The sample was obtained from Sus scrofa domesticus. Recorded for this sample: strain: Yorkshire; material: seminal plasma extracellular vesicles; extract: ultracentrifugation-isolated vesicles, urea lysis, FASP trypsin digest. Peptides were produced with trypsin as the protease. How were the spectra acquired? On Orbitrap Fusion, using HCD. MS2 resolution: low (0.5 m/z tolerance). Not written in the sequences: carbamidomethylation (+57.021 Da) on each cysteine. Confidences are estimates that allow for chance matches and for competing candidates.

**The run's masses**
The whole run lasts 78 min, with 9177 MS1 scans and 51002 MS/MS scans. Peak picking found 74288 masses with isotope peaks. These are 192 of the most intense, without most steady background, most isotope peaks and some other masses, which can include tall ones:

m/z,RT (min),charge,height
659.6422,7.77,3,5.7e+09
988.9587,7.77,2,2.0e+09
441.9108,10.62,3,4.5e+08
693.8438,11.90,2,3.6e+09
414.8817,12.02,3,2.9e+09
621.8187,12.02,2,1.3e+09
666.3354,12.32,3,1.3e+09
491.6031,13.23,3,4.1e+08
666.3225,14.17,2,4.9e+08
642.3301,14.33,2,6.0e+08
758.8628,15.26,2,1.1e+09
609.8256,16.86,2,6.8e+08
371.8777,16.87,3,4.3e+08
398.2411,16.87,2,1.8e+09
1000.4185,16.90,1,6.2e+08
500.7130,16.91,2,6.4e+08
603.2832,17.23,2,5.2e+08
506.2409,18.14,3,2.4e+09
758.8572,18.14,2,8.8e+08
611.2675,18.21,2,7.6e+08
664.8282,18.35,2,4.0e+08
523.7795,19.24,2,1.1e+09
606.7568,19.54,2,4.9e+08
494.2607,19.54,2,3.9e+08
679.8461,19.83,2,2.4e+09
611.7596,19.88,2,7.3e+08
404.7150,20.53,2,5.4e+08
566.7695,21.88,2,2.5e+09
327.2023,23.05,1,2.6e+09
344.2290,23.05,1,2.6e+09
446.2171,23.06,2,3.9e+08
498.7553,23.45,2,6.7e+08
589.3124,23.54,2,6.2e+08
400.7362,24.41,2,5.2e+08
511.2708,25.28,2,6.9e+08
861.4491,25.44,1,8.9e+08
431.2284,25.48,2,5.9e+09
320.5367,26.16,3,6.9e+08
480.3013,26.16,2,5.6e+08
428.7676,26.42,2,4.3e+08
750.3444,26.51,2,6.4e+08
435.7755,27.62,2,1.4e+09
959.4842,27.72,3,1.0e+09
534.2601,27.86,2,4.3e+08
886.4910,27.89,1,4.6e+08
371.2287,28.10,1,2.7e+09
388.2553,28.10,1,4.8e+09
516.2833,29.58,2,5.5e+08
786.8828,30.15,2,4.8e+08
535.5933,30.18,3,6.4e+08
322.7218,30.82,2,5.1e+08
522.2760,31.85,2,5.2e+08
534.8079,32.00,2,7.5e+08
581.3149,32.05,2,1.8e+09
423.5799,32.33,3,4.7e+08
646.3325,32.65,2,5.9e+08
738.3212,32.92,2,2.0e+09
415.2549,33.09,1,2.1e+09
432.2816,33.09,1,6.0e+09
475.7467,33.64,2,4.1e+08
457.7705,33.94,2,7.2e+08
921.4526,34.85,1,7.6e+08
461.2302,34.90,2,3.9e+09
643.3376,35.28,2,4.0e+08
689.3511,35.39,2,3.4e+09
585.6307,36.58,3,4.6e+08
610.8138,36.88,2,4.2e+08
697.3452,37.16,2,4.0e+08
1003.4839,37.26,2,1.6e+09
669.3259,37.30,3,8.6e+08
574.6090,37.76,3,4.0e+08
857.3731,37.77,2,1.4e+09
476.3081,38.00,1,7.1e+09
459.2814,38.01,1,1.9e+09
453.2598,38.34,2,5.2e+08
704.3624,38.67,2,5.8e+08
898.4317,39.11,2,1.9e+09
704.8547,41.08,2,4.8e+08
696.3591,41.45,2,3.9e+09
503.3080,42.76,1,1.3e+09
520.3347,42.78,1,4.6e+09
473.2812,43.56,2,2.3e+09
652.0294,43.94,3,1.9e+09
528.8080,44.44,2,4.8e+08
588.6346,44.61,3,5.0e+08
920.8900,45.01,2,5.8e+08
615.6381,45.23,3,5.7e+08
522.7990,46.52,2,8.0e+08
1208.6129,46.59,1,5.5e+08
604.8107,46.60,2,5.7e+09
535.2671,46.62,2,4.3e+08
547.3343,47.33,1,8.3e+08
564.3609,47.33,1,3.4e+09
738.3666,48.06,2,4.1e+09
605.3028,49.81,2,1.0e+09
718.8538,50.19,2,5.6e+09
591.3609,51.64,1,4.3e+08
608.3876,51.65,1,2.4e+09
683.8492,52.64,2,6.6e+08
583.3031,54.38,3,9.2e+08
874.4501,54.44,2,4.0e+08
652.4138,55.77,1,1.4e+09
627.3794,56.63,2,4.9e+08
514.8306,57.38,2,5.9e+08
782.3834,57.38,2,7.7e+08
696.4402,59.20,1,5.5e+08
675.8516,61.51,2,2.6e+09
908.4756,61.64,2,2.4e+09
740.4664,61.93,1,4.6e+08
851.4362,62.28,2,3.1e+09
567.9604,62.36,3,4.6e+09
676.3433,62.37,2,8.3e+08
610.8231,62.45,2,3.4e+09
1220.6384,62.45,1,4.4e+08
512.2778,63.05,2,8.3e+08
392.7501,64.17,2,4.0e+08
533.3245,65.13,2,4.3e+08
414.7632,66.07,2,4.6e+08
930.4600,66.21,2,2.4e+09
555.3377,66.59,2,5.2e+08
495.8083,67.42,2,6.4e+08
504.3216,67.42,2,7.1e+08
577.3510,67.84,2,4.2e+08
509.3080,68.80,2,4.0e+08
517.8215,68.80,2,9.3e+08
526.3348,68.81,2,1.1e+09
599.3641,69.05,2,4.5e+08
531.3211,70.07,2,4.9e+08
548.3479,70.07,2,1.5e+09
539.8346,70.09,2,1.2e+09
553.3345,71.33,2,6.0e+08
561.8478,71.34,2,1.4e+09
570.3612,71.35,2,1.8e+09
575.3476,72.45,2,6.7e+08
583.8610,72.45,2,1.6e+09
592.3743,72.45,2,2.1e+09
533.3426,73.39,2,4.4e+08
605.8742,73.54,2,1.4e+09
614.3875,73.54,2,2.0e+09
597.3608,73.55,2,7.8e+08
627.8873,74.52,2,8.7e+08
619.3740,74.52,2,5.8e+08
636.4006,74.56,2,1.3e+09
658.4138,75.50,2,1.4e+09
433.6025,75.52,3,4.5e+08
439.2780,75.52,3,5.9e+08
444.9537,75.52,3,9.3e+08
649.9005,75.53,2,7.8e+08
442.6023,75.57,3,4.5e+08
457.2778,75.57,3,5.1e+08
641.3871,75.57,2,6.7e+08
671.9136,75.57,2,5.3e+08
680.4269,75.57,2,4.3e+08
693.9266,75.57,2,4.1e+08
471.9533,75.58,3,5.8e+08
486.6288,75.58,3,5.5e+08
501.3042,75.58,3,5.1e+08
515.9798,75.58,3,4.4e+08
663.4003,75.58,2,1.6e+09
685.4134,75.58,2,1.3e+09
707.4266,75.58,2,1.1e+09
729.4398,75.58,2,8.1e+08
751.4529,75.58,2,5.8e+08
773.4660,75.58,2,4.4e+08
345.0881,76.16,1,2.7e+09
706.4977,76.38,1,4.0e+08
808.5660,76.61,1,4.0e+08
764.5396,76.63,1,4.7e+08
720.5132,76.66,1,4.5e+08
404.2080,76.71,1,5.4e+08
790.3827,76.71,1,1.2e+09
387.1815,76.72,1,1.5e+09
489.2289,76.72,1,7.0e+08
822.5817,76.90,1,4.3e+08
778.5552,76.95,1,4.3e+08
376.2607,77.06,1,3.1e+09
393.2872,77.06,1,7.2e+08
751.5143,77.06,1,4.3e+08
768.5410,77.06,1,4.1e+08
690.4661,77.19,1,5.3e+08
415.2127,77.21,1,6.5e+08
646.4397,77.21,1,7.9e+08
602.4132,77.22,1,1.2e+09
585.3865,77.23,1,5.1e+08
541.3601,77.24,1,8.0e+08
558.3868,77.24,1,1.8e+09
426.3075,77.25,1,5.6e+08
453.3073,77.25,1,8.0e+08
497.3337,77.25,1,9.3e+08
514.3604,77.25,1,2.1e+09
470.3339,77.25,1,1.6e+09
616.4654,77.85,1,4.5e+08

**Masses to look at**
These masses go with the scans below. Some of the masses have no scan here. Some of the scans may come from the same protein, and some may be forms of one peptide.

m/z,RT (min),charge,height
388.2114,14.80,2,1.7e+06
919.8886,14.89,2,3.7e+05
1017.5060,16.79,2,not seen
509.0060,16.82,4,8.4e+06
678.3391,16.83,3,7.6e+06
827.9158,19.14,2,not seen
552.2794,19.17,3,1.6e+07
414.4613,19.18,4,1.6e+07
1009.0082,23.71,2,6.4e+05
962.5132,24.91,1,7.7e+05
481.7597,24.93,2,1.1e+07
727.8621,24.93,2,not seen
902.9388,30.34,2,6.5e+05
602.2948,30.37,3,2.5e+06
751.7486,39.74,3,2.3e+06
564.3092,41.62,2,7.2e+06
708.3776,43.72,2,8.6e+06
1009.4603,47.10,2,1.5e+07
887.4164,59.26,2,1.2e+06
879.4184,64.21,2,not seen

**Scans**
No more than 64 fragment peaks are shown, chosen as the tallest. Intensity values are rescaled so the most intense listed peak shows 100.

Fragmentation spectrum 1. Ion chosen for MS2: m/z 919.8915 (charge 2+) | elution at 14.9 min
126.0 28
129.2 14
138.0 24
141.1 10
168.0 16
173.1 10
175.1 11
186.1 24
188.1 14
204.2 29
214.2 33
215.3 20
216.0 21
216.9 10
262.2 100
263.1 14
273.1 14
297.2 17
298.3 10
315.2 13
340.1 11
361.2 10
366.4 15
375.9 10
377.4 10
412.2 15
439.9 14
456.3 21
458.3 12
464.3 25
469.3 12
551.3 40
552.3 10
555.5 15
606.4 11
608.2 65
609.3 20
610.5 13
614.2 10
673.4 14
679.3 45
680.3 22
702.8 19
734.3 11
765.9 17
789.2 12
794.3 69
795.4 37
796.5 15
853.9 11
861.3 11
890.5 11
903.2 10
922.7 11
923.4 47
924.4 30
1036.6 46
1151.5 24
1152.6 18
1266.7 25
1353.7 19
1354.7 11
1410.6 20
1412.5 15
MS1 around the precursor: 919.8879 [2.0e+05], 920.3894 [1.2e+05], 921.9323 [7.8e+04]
Best hit: VNTNGSDDLEDAGSSDSR
Assignment confidence: 99%
Runners-up: n/a
From: E3 ubiquitin-protein ligase (A0A8D0SCW0)
Annotation: 175.1 = y1 | 186.1 = a2 | 214.2 = b2 | 262.2 = y2 | 297.2 = b3-H2O | 315.2 = b3 | 412.2 = b4-NH3 | 458.3 = a5 | 464.3 = y4 | 469.3 = b5-NH3 | 551.3 = y5 | 552.3 = y5 iso1 | 608.2 = y6 | 609.3 = y6 iso1 | 679.3 = y7 | 680.3 = y7 iso1 | 794.3 = y8 | 795.4 = y8 iso1 | 923.4 = y9 | 924.4 = y9 iso1 | 1036.6 = y10 | 1151.5 = y11 | 1152.6 = y11 iso1 | 1266.7 = y12 | 1410.6 = y14

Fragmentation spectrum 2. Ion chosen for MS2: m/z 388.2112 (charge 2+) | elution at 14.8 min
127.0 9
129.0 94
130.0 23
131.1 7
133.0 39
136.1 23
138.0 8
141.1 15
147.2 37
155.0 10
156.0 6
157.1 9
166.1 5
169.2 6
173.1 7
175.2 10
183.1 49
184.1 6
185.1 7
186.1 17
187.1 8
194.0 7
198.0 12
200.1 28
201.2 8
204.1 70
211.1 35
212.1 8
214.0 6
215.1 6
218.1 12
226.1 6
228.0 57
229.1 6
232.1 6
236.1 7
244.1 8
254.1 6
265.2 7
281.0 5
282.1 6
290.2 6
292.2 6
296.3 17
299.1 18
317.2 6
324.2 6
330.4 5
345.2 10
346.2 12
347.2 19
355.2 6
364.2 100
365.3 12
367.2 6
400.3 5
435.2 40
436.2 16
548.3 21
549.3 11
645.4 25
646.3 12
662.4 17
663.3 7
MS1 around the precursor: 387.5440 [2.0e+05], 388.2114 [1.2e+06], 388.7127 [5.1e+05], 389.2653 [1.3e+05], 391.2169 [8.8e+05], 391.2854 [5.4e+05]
Best hit: AGVACLGK
Assignment confidence: 98%
Runners-up: n/a
From: NFKB inhibitor beta (NFKBIB, A0A8D1YL91)
Annotation: 129.0 = b2 | 147.2 = y1 | 186.1 = y2-H2O | 200.1 = a3 | 204.1 = y2 | 228.0 = b3 | 281.0 = b4-H2O | 299.1 = b4 | 317.2 = y3 | 324.2 = y6²⁺ | 548.3 = y5

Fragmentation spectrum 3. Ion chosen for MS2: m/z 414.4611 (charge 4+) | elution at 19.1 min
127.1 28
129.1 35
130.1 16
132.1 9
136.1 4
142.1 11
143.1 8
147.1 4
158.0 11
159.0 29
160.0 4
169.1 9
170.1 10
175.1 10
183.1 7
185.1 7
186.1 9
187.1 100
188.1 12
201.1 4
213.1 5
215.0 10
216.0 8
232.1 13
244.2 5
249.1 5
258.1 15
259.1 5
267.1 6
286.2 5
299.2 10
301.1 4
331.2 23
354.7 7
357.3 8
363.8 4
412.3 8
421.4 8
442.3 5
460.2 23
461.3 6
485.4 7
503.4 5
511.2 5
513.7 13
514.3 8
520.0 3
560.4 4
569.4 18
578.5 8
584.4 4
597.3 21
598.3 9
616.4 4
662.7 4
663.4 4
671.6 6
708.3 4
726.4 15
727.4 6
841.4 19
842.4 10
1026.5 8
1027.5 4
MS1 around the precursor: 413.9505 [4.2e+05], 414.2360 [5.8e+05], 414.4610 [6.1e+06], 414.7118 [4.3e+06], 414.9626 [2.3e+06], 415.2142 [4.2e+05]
Best hit: TIVWEGKDEHEVGR
Assignment confidence: 99%
Runners-up: n/a
From: GDP-mannose 4,6 dehydratase (GMDS, A0A8D1E2F4)
Annotation: 158.0 = y1-NH3 or b3²⁺ | 159.0 = Imm-W | 175.1 = y1 | 187.1 = a2 | 215.0 = b2 | 232.1 = y2 | 286.2 = a3 | 299.2 = y5²⁺ | 331.2 = y3 | 363.8 = y6²⁺ | 421.4 = y7²⁺ | 460.2 = y4 | 461.3 = y4 iso1 | 485.4 = y8²⁺ | 513.7 = y9²⁺ | 569.4 = y10-H2O²⁺ | 578.5 = y10²⁺ | 597.3 = y5 | 708.3 = y6-H2O | 726.4 = y6 | 727.4 = y6 iso1 | 841.4 = y7 | 842.4 = y7 iso1 | 1026.5 = y9 | 1027.5 = y9 iso1

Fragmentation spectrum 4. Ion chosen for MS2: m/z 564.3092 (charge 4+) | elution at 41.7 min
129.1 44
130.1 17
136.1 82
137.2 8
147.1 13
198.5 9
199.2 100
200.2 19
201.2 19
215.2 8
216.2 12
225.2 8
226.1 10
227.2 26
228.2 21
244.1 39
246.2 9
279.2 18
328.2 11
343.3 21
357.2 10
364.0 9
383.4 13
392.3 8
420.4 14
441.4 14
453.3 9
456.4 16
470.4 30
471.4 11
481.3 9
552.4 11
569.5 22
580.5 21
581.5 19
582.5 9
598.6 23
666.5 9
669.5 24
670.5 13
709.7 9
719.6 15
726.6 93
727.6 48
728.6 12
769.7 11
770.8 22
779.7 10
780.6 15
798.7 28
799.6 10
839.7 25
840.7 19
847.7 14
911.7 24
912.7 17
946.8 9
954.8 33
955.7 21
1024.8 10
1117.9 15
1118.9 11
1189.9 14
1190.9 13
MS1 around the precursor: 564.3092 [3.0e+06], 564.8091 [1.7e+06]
Best hit: IINEVKPTEIYN(+0.98)LGAQSHVK
Assignment confidence: 85%
Runners-up: IIN(+0.98)EVKPTEIYNLGAQSHVK, 10%
These differ only in where the modification sits.
From: GDP-mannose 4,6 dehydratase (GMDS, A0A8D1E2F4)
Annotation for the leading candidate: 129.1 = y1-H2O | 136.1 = Imm-Y | 147.1 = y1 | 199.2 = a2 | 246.2 = y2 | 364.0 = y7²⁺ | 383.4 = y3 | 420.4 = y8²⁺ | 453.3 = b4-NH3 or y4-NH3 | 470.4 = y4 or b4 | 552.4 = b5-NH3 | 569.5 = b5 or b10²⁺ | 580.5 = y5-H2O | 598.6 = y5 | 669.5 = y6 | 670.5 = y6 iso1 | 726.6 = y7 | 727.6 = y7 iso1 | 779.7 = y14²⁺ | 839.7 = y8 | 954.8 = y9 | 955.7 = y9 iso1 | 1024.8 = b9 | 1117.9 = y10 | 1118.9 = y10 iso1

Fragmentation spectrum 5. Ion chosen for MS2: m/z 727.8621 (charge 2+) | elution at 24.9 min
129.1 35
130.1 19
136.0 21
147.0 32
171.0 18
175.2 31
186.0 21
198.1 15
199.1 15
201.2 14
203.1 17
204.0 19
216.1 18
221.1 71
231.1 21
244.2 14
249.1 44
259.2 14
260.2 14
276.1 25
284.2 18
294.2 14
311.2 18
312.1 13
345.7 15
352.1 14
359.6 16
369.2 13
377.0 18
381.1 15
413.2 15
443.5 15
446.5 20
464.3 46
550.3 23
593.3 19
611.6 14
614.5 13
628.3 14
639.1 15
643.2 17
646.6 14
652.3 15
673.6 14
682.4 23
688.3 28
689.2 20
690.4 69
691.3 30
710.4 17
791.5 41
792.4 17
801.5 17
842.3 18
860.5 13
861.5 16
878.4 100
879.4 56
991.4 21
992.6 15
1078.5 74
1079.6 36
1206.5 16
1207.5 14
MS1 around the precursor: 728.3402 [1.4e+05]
Best hit: TFQSLSTPETTSR
Assignment confidence: 99%
Runners-up: n/a
From: Cilia- and flagella-associated protein 300 (CFAP300, F1SV73)
Annotation: 175.2 = y1 | 221.1 = a2 | 231.1 = b2-H2O | 244.2 = y2-H2O | 249.1 = b2 | 345.7 = y6²⁺ | 464.3 = y4 or b4 | 593.3 = y5 | 690.4 = y6 | 691.3 = y6 iso1 | 791.5 = y7 | 792.4 = y7 iso1 | 878.4 = y8 | 879.4 = y8 iso1 | 991.4 = b9 or y9 | 1078.5 = y10 | 1079.6 = y10 iso1 | 1206.5 = y11 | 1207.5 = y11 iso1

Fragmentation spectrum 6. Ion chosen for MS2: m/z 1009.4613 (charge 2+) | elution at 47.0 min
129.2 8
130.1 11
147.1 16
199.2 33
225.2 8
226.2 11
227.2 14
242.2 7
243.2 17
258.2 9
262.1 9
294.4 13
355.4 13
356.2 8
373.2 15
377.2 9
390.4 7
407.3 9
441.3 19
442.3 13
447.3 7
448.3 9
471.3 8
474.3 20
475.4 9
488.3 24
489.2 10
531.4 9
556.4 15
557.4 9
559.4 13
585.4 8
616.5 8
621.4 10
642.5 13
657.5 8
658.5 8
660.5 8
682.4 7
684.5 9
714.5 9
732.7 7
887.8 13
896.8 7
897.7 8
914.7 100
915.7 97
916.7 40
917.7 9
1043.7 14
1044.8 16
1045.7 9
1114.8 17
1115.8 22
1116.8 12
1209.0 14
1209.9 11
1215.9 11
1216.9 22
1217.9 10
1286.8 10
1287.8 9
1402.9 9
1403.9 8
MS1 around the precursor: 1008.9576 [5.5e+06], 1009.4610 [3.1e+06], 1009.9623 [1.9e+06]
Best hit: LIQNM(+15.99)DATAEPCTDFFK selected as M+1
Assignment confidence: 99%
Runners-up: n/a
From: Neprilysin (A0A8D2ADQ3)
Annotation: 129.2 = y1-H2O | 130.1 = y1-NH3 | 147.1 = y1 | 199.2 = a2 | 227.2 = b2 | 294.4 = y2 | 355.4 = b3 | 441.3 = y3 | 556.4 = y4 | 616.5 = b5 | 657.5 = y5 | 714.5 = b6-NH3 | 897.7 = y7-NH3 | 914.7 = y7 | 1043.7 = y8 | 1114.8 = y9 | 1215.9 = y10 | 1286.8 = y11 | 1287.8 = y11 iso1

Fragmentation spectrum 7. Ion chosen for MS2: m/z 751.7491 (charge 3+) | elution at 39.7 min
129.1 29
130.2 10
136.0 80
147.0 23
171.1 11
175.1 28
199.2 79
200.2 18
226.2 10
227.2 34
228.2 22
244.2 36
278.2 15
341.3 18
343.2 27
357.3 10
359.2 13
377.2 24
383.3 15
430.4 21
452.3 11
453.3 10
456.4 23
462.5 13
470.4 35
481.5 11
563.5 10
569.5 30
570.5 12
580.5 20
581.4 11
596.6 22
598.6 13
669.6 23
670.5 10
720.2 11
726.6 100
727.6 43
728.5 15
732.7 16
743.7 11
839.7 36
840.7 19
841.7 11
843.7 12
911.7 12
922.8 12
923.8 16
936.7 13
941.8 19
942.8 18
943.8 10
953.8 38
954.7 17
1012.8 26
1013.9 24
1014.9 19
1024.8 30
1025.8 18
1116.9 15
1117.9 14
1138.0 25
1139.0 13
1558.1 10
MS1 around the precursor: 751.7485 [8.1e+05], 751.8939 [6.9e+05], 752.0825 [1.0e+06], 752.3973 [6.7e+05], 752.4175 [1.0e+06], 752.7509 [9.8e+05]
Against scan 4, the neutral mass is about 0.98 Da lighter. The peaks in common include that scan's b9, y3, y5, y6, y7 and y8.
Best hit: IINEVKPTEIYNLGAQSHVK
Assignment confidence: 99%
Runners-up: n/a
From: GDP-mannose 4,6 dehydratase (GMDS, A0A8D1E2F4)
Annotation: 199.2 = a2 | 227.2 = b2 | 341.3 = b3 | 383.3 = y3 | 470.4 = y4 or b4 | 569.5 = b5 or b10²⁺ | 580.5 = y5-H2O | 598.6 = y5 | 669.6 = y6 | 670.5 = y6 iso1 | 726.6 = y7 | 727.6 = y7 iso1 | 839.7 = y8 | 840.7 = y8 iso1 | 953.8 = y9 | 954.7 = y9 iso1 | 1024.8 = b9 | 1025.8 = b9 iso1 | 1116.9 = y10 | 1138.0 = b10 | 1139.0 = b10 iso1

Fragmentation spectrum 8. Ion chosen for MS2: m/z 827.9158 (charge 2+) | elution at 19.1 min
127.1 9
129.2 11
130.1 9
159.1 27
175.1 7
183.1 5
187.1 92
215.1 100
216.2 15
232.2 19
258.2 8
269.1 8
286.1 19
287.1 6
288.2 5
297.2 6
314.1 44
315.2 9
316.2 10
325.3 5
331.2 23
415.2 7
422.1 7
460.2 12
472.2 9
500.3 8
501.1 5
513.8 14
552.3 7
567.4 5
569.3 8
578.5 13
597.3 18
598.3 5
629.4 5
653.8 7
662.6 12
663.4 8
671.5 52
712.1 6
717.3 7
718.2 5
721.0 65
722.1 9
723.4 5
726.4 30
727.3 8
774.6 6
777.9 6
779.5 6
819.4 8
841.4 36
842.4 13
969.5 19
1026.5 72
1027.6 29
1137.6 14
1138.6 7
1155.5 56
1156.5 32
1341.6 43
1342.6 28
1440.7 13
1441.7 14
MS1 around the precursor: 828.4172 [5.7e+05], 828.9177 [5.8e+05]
Same neutral mass as scan 3, at another charge and at about the same time. The peaks in common include that scan's y3, y4, y5, y6, y7, y9, y9²⁺ and y10²⁺.
Best hit: TIVWEGKDEHEVGR
Assignment confidence: 99%
Runners-up: n/a
From: GDP-mannose 4,6 dehydratase (GMDS, A0A8D1E2F4)
Annotation: 159.1 = Imm-W | 175.1 = y1 | 187.1 = a2 | 215.1 = b2 | 232.2 = y2 | 286.1 = a3 | 297.2 = b3-NH3 | 314.1 = b3 | 331.2 = y3 | 460.2 = y4 | 500.3 = b4 | 513.8 = y9²⁺ | 569.3 = y10-H2O²⁺ | 578.5 = y10²⁺ | 597.3 = y5 | 598.3 = y5 iso1 | 629.4 = b5 | 671.5 = y11²⁺ | 721.0 = y12²⁺ | 726.4 = y6 | 727.3 = y6 iso1 | 777.9 = y13²⁺ | 841.4 = y7 | 842.4 = y7 iso1 | 969.5 = y8 | 1026.5 = y9 | 1027.6 = y9 iso1 | 1137.6 = y10-H2O | 1155.5 = y10 | 1156.5 = y10 iso1 | 1341.6 = y11 | 1342.6 = y11 iso1 | 1440.7 = y12 | 1441.7 = y12 iso1

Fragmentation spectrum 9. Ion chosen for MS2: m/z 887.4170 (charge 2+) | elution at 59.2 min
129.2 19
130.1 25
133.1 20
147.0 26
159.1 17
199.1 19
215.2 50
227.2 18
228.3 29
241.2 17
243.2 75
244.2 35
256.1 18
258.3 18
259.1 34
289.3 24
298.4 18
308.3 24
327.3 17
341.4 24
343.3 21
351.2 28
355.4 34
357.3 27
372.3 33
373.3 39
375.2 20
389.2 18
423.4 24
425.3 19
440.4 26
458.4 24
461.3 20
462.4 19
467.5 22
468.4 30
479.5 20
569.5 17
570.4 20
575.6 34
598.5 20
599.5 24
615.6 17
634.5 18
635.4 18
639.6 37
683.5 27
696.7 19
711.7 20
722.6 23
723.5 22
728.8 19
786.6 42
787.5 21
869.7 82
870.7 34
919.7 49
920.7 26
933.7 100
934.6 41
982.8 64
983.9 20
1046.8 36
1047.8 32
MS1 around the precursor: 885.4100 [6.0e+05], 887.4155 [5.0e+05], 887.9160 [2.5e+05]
Best hit: LEEENLIFFCQM(+15.99)GK
Assignment confidence: 99%
Runners-up: n/a
From: Thiosulfate:glutathione sulfurtransferase isoform 1 (A0A480LCU5)
Annotation: 215.2 = a2 | 243.2 = b2 | 351.2 = y3 | 372.3 = b3 | 461.3 = y4-H2O | 467.5 = y7²⁺ | 479.5 = y4 | 598.5 = b5-NH3 | 615.6 = b5 | 639.6 = y5 | 728.8 = b6 | 786.6 = y6 | 787.5 = y6 iso1 | 933.7 = y7 | 934.6 = y7 iso1 | 1046.8 = y8

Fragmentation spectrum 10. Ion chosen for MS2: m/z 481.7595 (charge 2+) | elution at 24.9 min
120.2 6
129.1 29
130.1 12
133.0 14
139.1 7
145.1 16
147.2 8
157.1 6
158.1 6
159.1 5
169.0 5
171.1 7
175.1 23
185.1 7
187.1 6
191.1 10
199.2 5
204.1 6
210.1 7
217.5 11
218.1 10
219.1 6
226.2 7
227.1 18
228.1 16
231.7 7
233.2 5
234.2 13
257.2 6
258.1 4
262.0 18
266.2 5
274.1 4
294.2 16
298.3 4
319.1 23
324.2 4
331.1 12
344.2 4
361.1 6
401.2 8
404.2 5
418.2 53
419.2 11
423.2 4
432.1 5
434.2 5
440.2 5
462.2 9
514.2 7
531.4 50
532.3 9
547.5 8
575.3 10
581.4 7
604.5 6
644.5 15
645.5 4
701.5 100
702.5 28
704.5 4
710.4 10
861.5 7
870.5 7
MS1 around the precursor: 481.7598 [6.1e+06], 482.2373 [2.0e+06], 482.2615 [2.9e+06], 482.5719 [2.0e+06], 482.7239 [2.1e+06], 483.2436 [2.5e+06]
Best hit: TCGLIGSVR
Assignment confidence: 99%
Runners-up: n/a
From: GDP-mannose 4,6 dehydratase (GMDS, A0A8D1E2F4)
Annotation: 157.1 = y1-H2O | 158.1 = y1-NH3 | 175.1 = y1 | 234.2 = a2 | 262.0 = b2 | 266.2 = y5²⁺ | 274.1 = y2 | 319.1 = b3 | 344.2 = y3-NH3 | 361.1 = y3 | 401.2 = y4-NH3 | 404.2 = a4 | 418.2 = y4 | 419.2 = y4 iso1 | 432.1 = b4 | 514.2 = y5-NH3 | 531.4 = y5 | 532.3 = y5 iso1 | 644.5 = y6 | 645.5 = y6 iso1 | 701.5 = y7 | 702.5 = y7 iso1 | 861.5 = y8

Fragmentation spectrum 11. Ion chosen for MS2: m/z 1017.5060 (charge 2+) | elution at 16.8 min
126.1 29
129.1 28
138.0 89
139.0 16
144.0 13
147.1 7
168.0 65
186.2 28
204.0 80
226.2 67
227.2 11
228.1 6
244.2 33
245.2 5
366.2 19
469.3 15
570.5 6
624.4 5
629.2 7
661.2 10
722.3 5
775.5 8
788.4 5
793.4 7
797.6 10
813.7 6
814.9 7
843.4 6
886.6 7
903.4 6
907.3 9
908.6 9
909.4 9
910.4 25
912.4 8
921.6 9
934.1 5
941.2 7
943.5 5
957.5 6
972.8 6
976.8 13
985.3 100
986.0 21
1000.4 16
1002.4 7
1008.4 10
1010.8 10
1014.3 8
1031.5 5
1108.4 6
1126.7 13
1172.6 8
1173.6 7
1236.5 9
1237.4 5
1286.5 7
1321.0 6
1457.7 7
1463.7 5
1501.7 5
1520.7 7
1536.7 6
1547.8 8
Best hit: GRSESQM(+15.99)DITDINTPKPK selected as M+1
Assignment confidence: 90%
Runners-up: n/a
From: Neprilysin (A0A8D2ADQ3)
Annotation: 129.1 = y1-H2O | 147.1 = y1 | 186.2 = a2 | 226.2 = y2-H2O | 244.2 = y2 | 469.3 = y4 | 570.5 = y5 | 797.6 = y7 | 907.3 = b8 | 910.4 = y16²⁺ | 912.4 = y8 | 1002.4 = b9-H2O | 1126.7 = y10 | 1236.5 = b11 | 1237.4 = b11 iso1 | 1463.7 = b13 | 1536.7 = a14 | 1547.8 = b14-NH3

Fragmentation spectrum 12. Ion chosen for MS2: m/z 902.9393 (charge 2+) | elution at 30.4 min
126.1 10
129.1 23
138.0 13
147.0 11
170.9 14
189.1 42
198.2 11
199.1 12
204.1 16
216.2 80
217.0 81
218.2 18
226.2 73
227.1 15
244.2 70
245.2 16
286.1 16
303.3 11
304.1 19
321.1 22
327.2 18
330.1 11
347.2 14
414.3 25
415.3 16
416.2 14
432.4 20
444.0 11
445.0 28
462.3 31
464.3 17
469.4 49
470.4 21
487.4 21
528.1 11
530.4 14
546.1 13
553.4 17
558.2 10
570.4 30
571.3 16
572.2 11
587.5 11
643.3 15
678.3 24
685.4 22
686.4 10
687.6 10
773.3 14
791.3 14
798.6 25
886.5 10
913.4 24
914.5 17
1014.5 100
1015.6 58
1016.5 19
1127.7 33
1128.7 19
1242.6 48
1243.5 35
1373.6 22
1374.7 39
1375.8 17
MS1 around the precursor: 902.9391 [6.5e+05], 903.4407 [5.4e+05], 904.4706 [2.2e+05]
Best hit: SESQMDITDIN(+0.98)TPKPK
Assignment confidence: 95%
Runners-up: n/a
From: Neprilysin (A0A8D2ADQ3)
Annotation: 129.1 = y1-H2O | 147.0 = y1 | 189.1 = a2 | 199.1 = b2-H2O | 217.0 = b2 | 226.2 = y2-H2O | 244.2 = y2 | 286.1 = b3-H2O | 304.1 = b3 | 414.3 = b4-H2O | 469.4 = y4 | 470.4 = y4 iso1 | 546.1 = b5-NH3 | 553.4 = y5-NH3 | 570.4 = y5 | 678.3 = b6 | 685.4 = y6 | 686.4 = y6 iso1 | 687.6 = y12²⁺ | 773.3 = b7-H2O | 791.3 = b7 | 798.6 = y7 | 913.4 = y8 | 914.5 = y8 iso1 | 1014.5 = y9 | 1015.6 = y9 iso1 | 1127.7 = y10 | 1128.7 = y10 iso1 | 1242.6 = y11 | 1243.5 = y11 iso1 | 1373.6 = y12

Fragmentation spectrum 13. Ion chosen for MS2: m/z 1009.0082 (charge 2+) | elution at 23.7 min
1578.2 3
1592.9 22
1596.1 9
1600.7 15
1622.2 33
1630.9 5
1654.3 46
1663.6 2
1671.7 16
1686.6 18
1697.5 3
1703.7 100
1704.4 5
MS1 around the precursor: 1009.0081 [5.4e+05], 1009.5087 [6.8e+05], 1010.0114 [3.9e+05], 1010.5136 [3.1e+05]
Best hit: GRSESQMDITDINTPKPK
Assignment confidence: 60%
Runners-up: n/a
From: Neprilysin (A0A8D2ADQ3), if the peptide is right
Annotation: -

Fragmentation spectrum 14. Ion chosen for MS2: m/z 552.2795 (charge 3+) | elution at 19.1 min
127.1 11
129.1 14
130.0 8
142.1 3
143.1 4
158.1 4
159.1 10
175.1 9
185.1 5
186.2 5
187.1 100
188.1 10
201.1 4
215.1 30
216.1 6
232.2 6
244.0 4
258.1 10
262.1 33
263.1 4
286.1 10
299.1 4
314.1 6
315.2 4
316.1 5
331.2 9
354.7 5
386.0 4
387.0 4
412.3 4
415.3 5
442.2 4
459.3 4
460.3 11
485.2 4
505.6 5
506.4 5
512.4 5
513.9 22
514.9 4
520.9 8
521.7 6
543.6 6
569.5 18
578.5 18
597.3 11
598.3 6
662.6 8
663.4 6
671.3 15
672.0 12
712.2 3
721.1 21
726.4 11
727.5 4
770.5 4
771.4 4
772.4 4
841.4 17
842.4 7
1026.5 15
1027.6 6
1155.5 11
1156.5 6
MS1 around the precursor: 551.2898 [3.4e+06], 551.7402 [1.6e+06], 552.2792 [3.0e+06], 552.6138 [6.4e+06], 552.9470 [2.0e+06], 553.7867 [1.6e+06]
The same neutral mass as scan 8, in a different charge state and at about the same time. Shared peaks include that scan's y6, y7, y9, y9²⁺, y10, y10²⁺, y11²⁺ and y12²⁺.
Best hit: TIVWEGKDEHEVGR
Assignment confidence: 99%
Runners-up: n/a
From: GDP-mannose 4,6 dehydratase (GMDS, A0A8D1E2F4)
Annotation: 158.1 = y1-NH3 | 159.1 = Imm-W | 175.1 = y1 | 187.1 = a2 | 215.1 = b2 | 232.2 = y2 | 331.2 = y3 | 460.3 = y4 | 485.2 = y8²⁺ | 513.9 = y9²⁺ | 520.9 = b9-H2O²⁺ | 569.5 = y10-H2O²⁺ | 578.5 = y10²⁺ | 597.3 = y5 | 671.3 = y11²⁺ | 721.1 = y12²⁺ | 726.4 = y6 | 727.5 = y6 iso1 | 841.4 = y7 | 842.4 = y7 iso1 | 1026.5 = y9 | 1027.6 = y9 iso1 | 1155.5 = y10 | 1156.5 = y10 iso1

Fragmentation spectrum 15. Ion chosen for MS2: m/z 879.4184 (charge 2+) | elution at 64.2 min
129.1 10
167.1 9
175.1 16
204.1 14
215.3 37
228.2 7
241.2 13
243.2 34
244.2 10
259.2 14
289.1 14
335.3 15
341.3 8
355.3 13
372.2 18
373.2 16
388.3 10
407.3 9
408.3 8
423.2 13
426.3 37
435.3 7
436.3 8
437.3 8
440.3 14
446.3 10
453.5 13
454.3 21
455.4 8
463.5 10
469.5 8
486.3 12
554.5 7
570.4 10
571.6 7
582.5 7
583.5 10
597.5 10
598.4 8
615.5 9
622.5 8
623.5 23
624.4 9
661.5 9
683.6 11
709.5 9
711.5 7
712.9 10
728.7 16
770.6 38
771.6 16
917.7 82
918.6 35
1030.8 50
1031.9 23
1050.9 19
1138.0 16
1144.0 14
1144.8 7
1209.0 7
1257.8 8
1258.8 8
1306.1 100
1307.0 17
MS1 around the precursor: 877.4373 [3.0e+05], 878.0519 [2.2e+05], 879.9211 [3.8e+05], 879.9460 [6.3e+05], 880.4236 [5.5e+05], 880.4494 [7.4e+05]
Relative to scan 9, this peptide measures about 16.00 Da lighter. Shared peaks include that scan's b2, b3, b5 and b6. Shifted by that mass: scan 9's y3 to 335.3, y4 to 463.5, y5 to 623.5, y6 to 770.6, y7 to 917.7.
Best hit: LEEENLIFFCQMGK
Assignment confidence: 99%
Runners-up: n/a
From: Thiosulfate:glutathione sulfurtransferase isoform 1 (A0A480LCU5)
Annotation: 204.1 = y2 | 215.3 = a2 | 243.2 = b2 | 335.3 = y3 | 372.2 = b3 | 463.5 = y4 | 597.5 = b5-H2O | 615.5 = b5 | 623.5 = y5 | 624.4 = y5 iso1 | 711.5 = b6-NH3 | 728.7 = b6 | 770.6 = y6 | 771.6 = y6 iso1 | 917.7 = y7 | 918.6 = y7 iso1 | 1030.8 = y8 | 1031.9 = y8 iso1 | 1144.0 = y9 | 1144.8 = y9 iso1 | 1257.8 = y10 | 1258.8 = y10 iso1

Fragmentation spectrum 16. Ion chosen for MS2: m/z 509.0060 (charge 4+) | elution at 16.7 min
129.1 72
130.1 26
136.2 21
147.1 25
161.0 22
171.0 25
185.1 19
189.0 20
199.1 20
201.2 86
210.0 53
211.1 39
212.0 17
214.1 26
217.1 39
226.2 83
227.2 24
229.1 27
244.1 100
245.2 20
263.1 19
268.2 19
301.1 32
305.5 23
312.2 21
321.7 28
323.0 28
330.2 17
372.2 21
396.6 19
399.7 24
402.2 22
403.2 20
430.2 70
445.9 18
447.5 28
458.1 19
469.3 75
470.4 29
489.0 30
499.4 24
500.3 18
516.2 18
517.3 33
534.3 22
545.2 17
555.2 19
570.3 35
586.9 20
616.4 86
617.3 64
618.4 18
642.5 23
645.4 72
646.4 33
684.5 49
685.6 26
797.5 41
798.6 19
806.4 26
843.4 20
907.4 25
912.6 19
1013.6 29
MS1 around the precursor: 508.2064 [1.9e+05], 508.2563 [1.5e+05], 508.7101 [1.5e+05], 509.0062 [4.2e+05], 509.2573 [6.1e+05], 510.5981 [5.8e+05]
Compared with scan 12, the neutral mass is about 228.13 Da heavier. The peaks in common include that scan's y1, y2, y4 and y5.
Best hit: GRSESQM(+15.99)DITDINTPKPK
Assignment confidence: 99%
Runners-up: n/a
From: Neprilysin (A0A8D2ADQ3)
Annotation: 129.1 = y1-H2O | 147.1 = y1 | 214.1 = b2 | 226.2 = y2-H2O | 244.1 = y2 | 301.1 = b3 | 372.2 = y3 | 402.2 = a4 | 430.2 = b4 | 469.3 = y4 | 470.4 = y4 iso1 | 517.3 = b5 | 570.3 = y5 | 645.4 = b6 | 646.4 = b6 iso1 | 684.5 = y6 | 685.6 = y6 iso1 | 797.5 = y7 | 798.6 = y7 iso1 | 907.4 = b8 | 912.6 = y8 | 1013.6 = y9

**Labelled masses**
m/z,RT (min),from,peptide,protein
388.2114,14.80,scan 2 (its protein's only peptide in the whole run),AGVACLGK,NFKBIB (rests on one peptide)
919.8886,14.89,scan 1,VNTNGSDDLEDAGSSDSR,E3 ubiquitin-protein ligase (A0A8D0SCW0)
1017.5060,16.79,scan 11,GRSESQM(+15.99)DITDINTPKPK selected as M+1,Neprilysin (A0A8D2ADQ3)
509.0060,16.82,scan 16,GRSESQM(+15.99)DITDINTPKPK,Neprilysin (A0A8D2ADQ3)
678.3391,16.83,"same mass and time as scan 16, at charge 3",GRSESQM(+15.99)DITDINTPKPK,Neprilysin (A0A8D2ADQ3)
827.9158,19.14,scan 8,TIVWEGKDEHEVGR,GMDS
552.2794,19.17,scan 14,TIVWEGKDEHEVGR,GMDS
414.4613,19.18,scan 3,TIVWEGKDEHEVGR,GMDS
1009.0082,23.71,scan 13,GRSESQMDITDINTPKPK (uncertain),"Neprilysin (A0A8D2ADQ3), if the peptide is right"
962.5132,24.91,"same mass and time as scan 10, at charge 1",TCGLIGSVR,GMDS
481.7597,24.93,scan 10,TCGLIGSVR,GMDS
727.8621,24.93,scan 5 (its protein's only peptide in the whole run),TFQSLSTPETTSR,CFAP300 (rests on one peptide)
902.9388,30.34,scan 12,SESQMDITDIN(+0.98)TPKPK,Neprilysin (A0A8D2ADQ3)
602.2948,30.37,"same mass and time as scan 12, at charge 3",SESQMDITDIN(+0.98)TPKPK,Neprilysin (A0A8D2ADQ3)
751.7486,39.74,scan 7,IINEVKPTEIYNLGAQSHVK,GMDS
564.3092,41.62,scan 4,IINEVKPTEIYN(+0.98)LGAQSHVK (site uncertain),GMDS
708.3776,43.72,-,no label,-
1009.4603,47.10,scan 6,LIQNM(+15.99)DATAEPCTDFFK selected as M+1,Neprilysin (A0A8D2ADQ3)
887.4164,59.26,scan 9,LEEENLIFFCQM(+15.99)GK,Thiosulfate:glutathione sulfurtransferase isoform 1 (A0A480LCU5)
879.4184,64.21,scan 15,LEEENLIFFCQMGK,Thiosulfate:glutathione sulfurtransferase isoform 1 (A0A480LCU5)

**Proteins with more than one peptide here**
- Scans 3, 4, 7, 8, 10 and 14: 3 peptides of GDP-mannose 4,6 dehydratase (GMDS, A0A8D1E2F4). These scans cover residues 92-111, 137-145 and 291-304 of its 368 residues.
- Scans 6, 11, 12 and 16: 3 peptides of Neprilysin (A0A8D2ADQ3). These scans cover residues 2-19 and 69-85 of its 750 residues. Scan 13 may belong here too.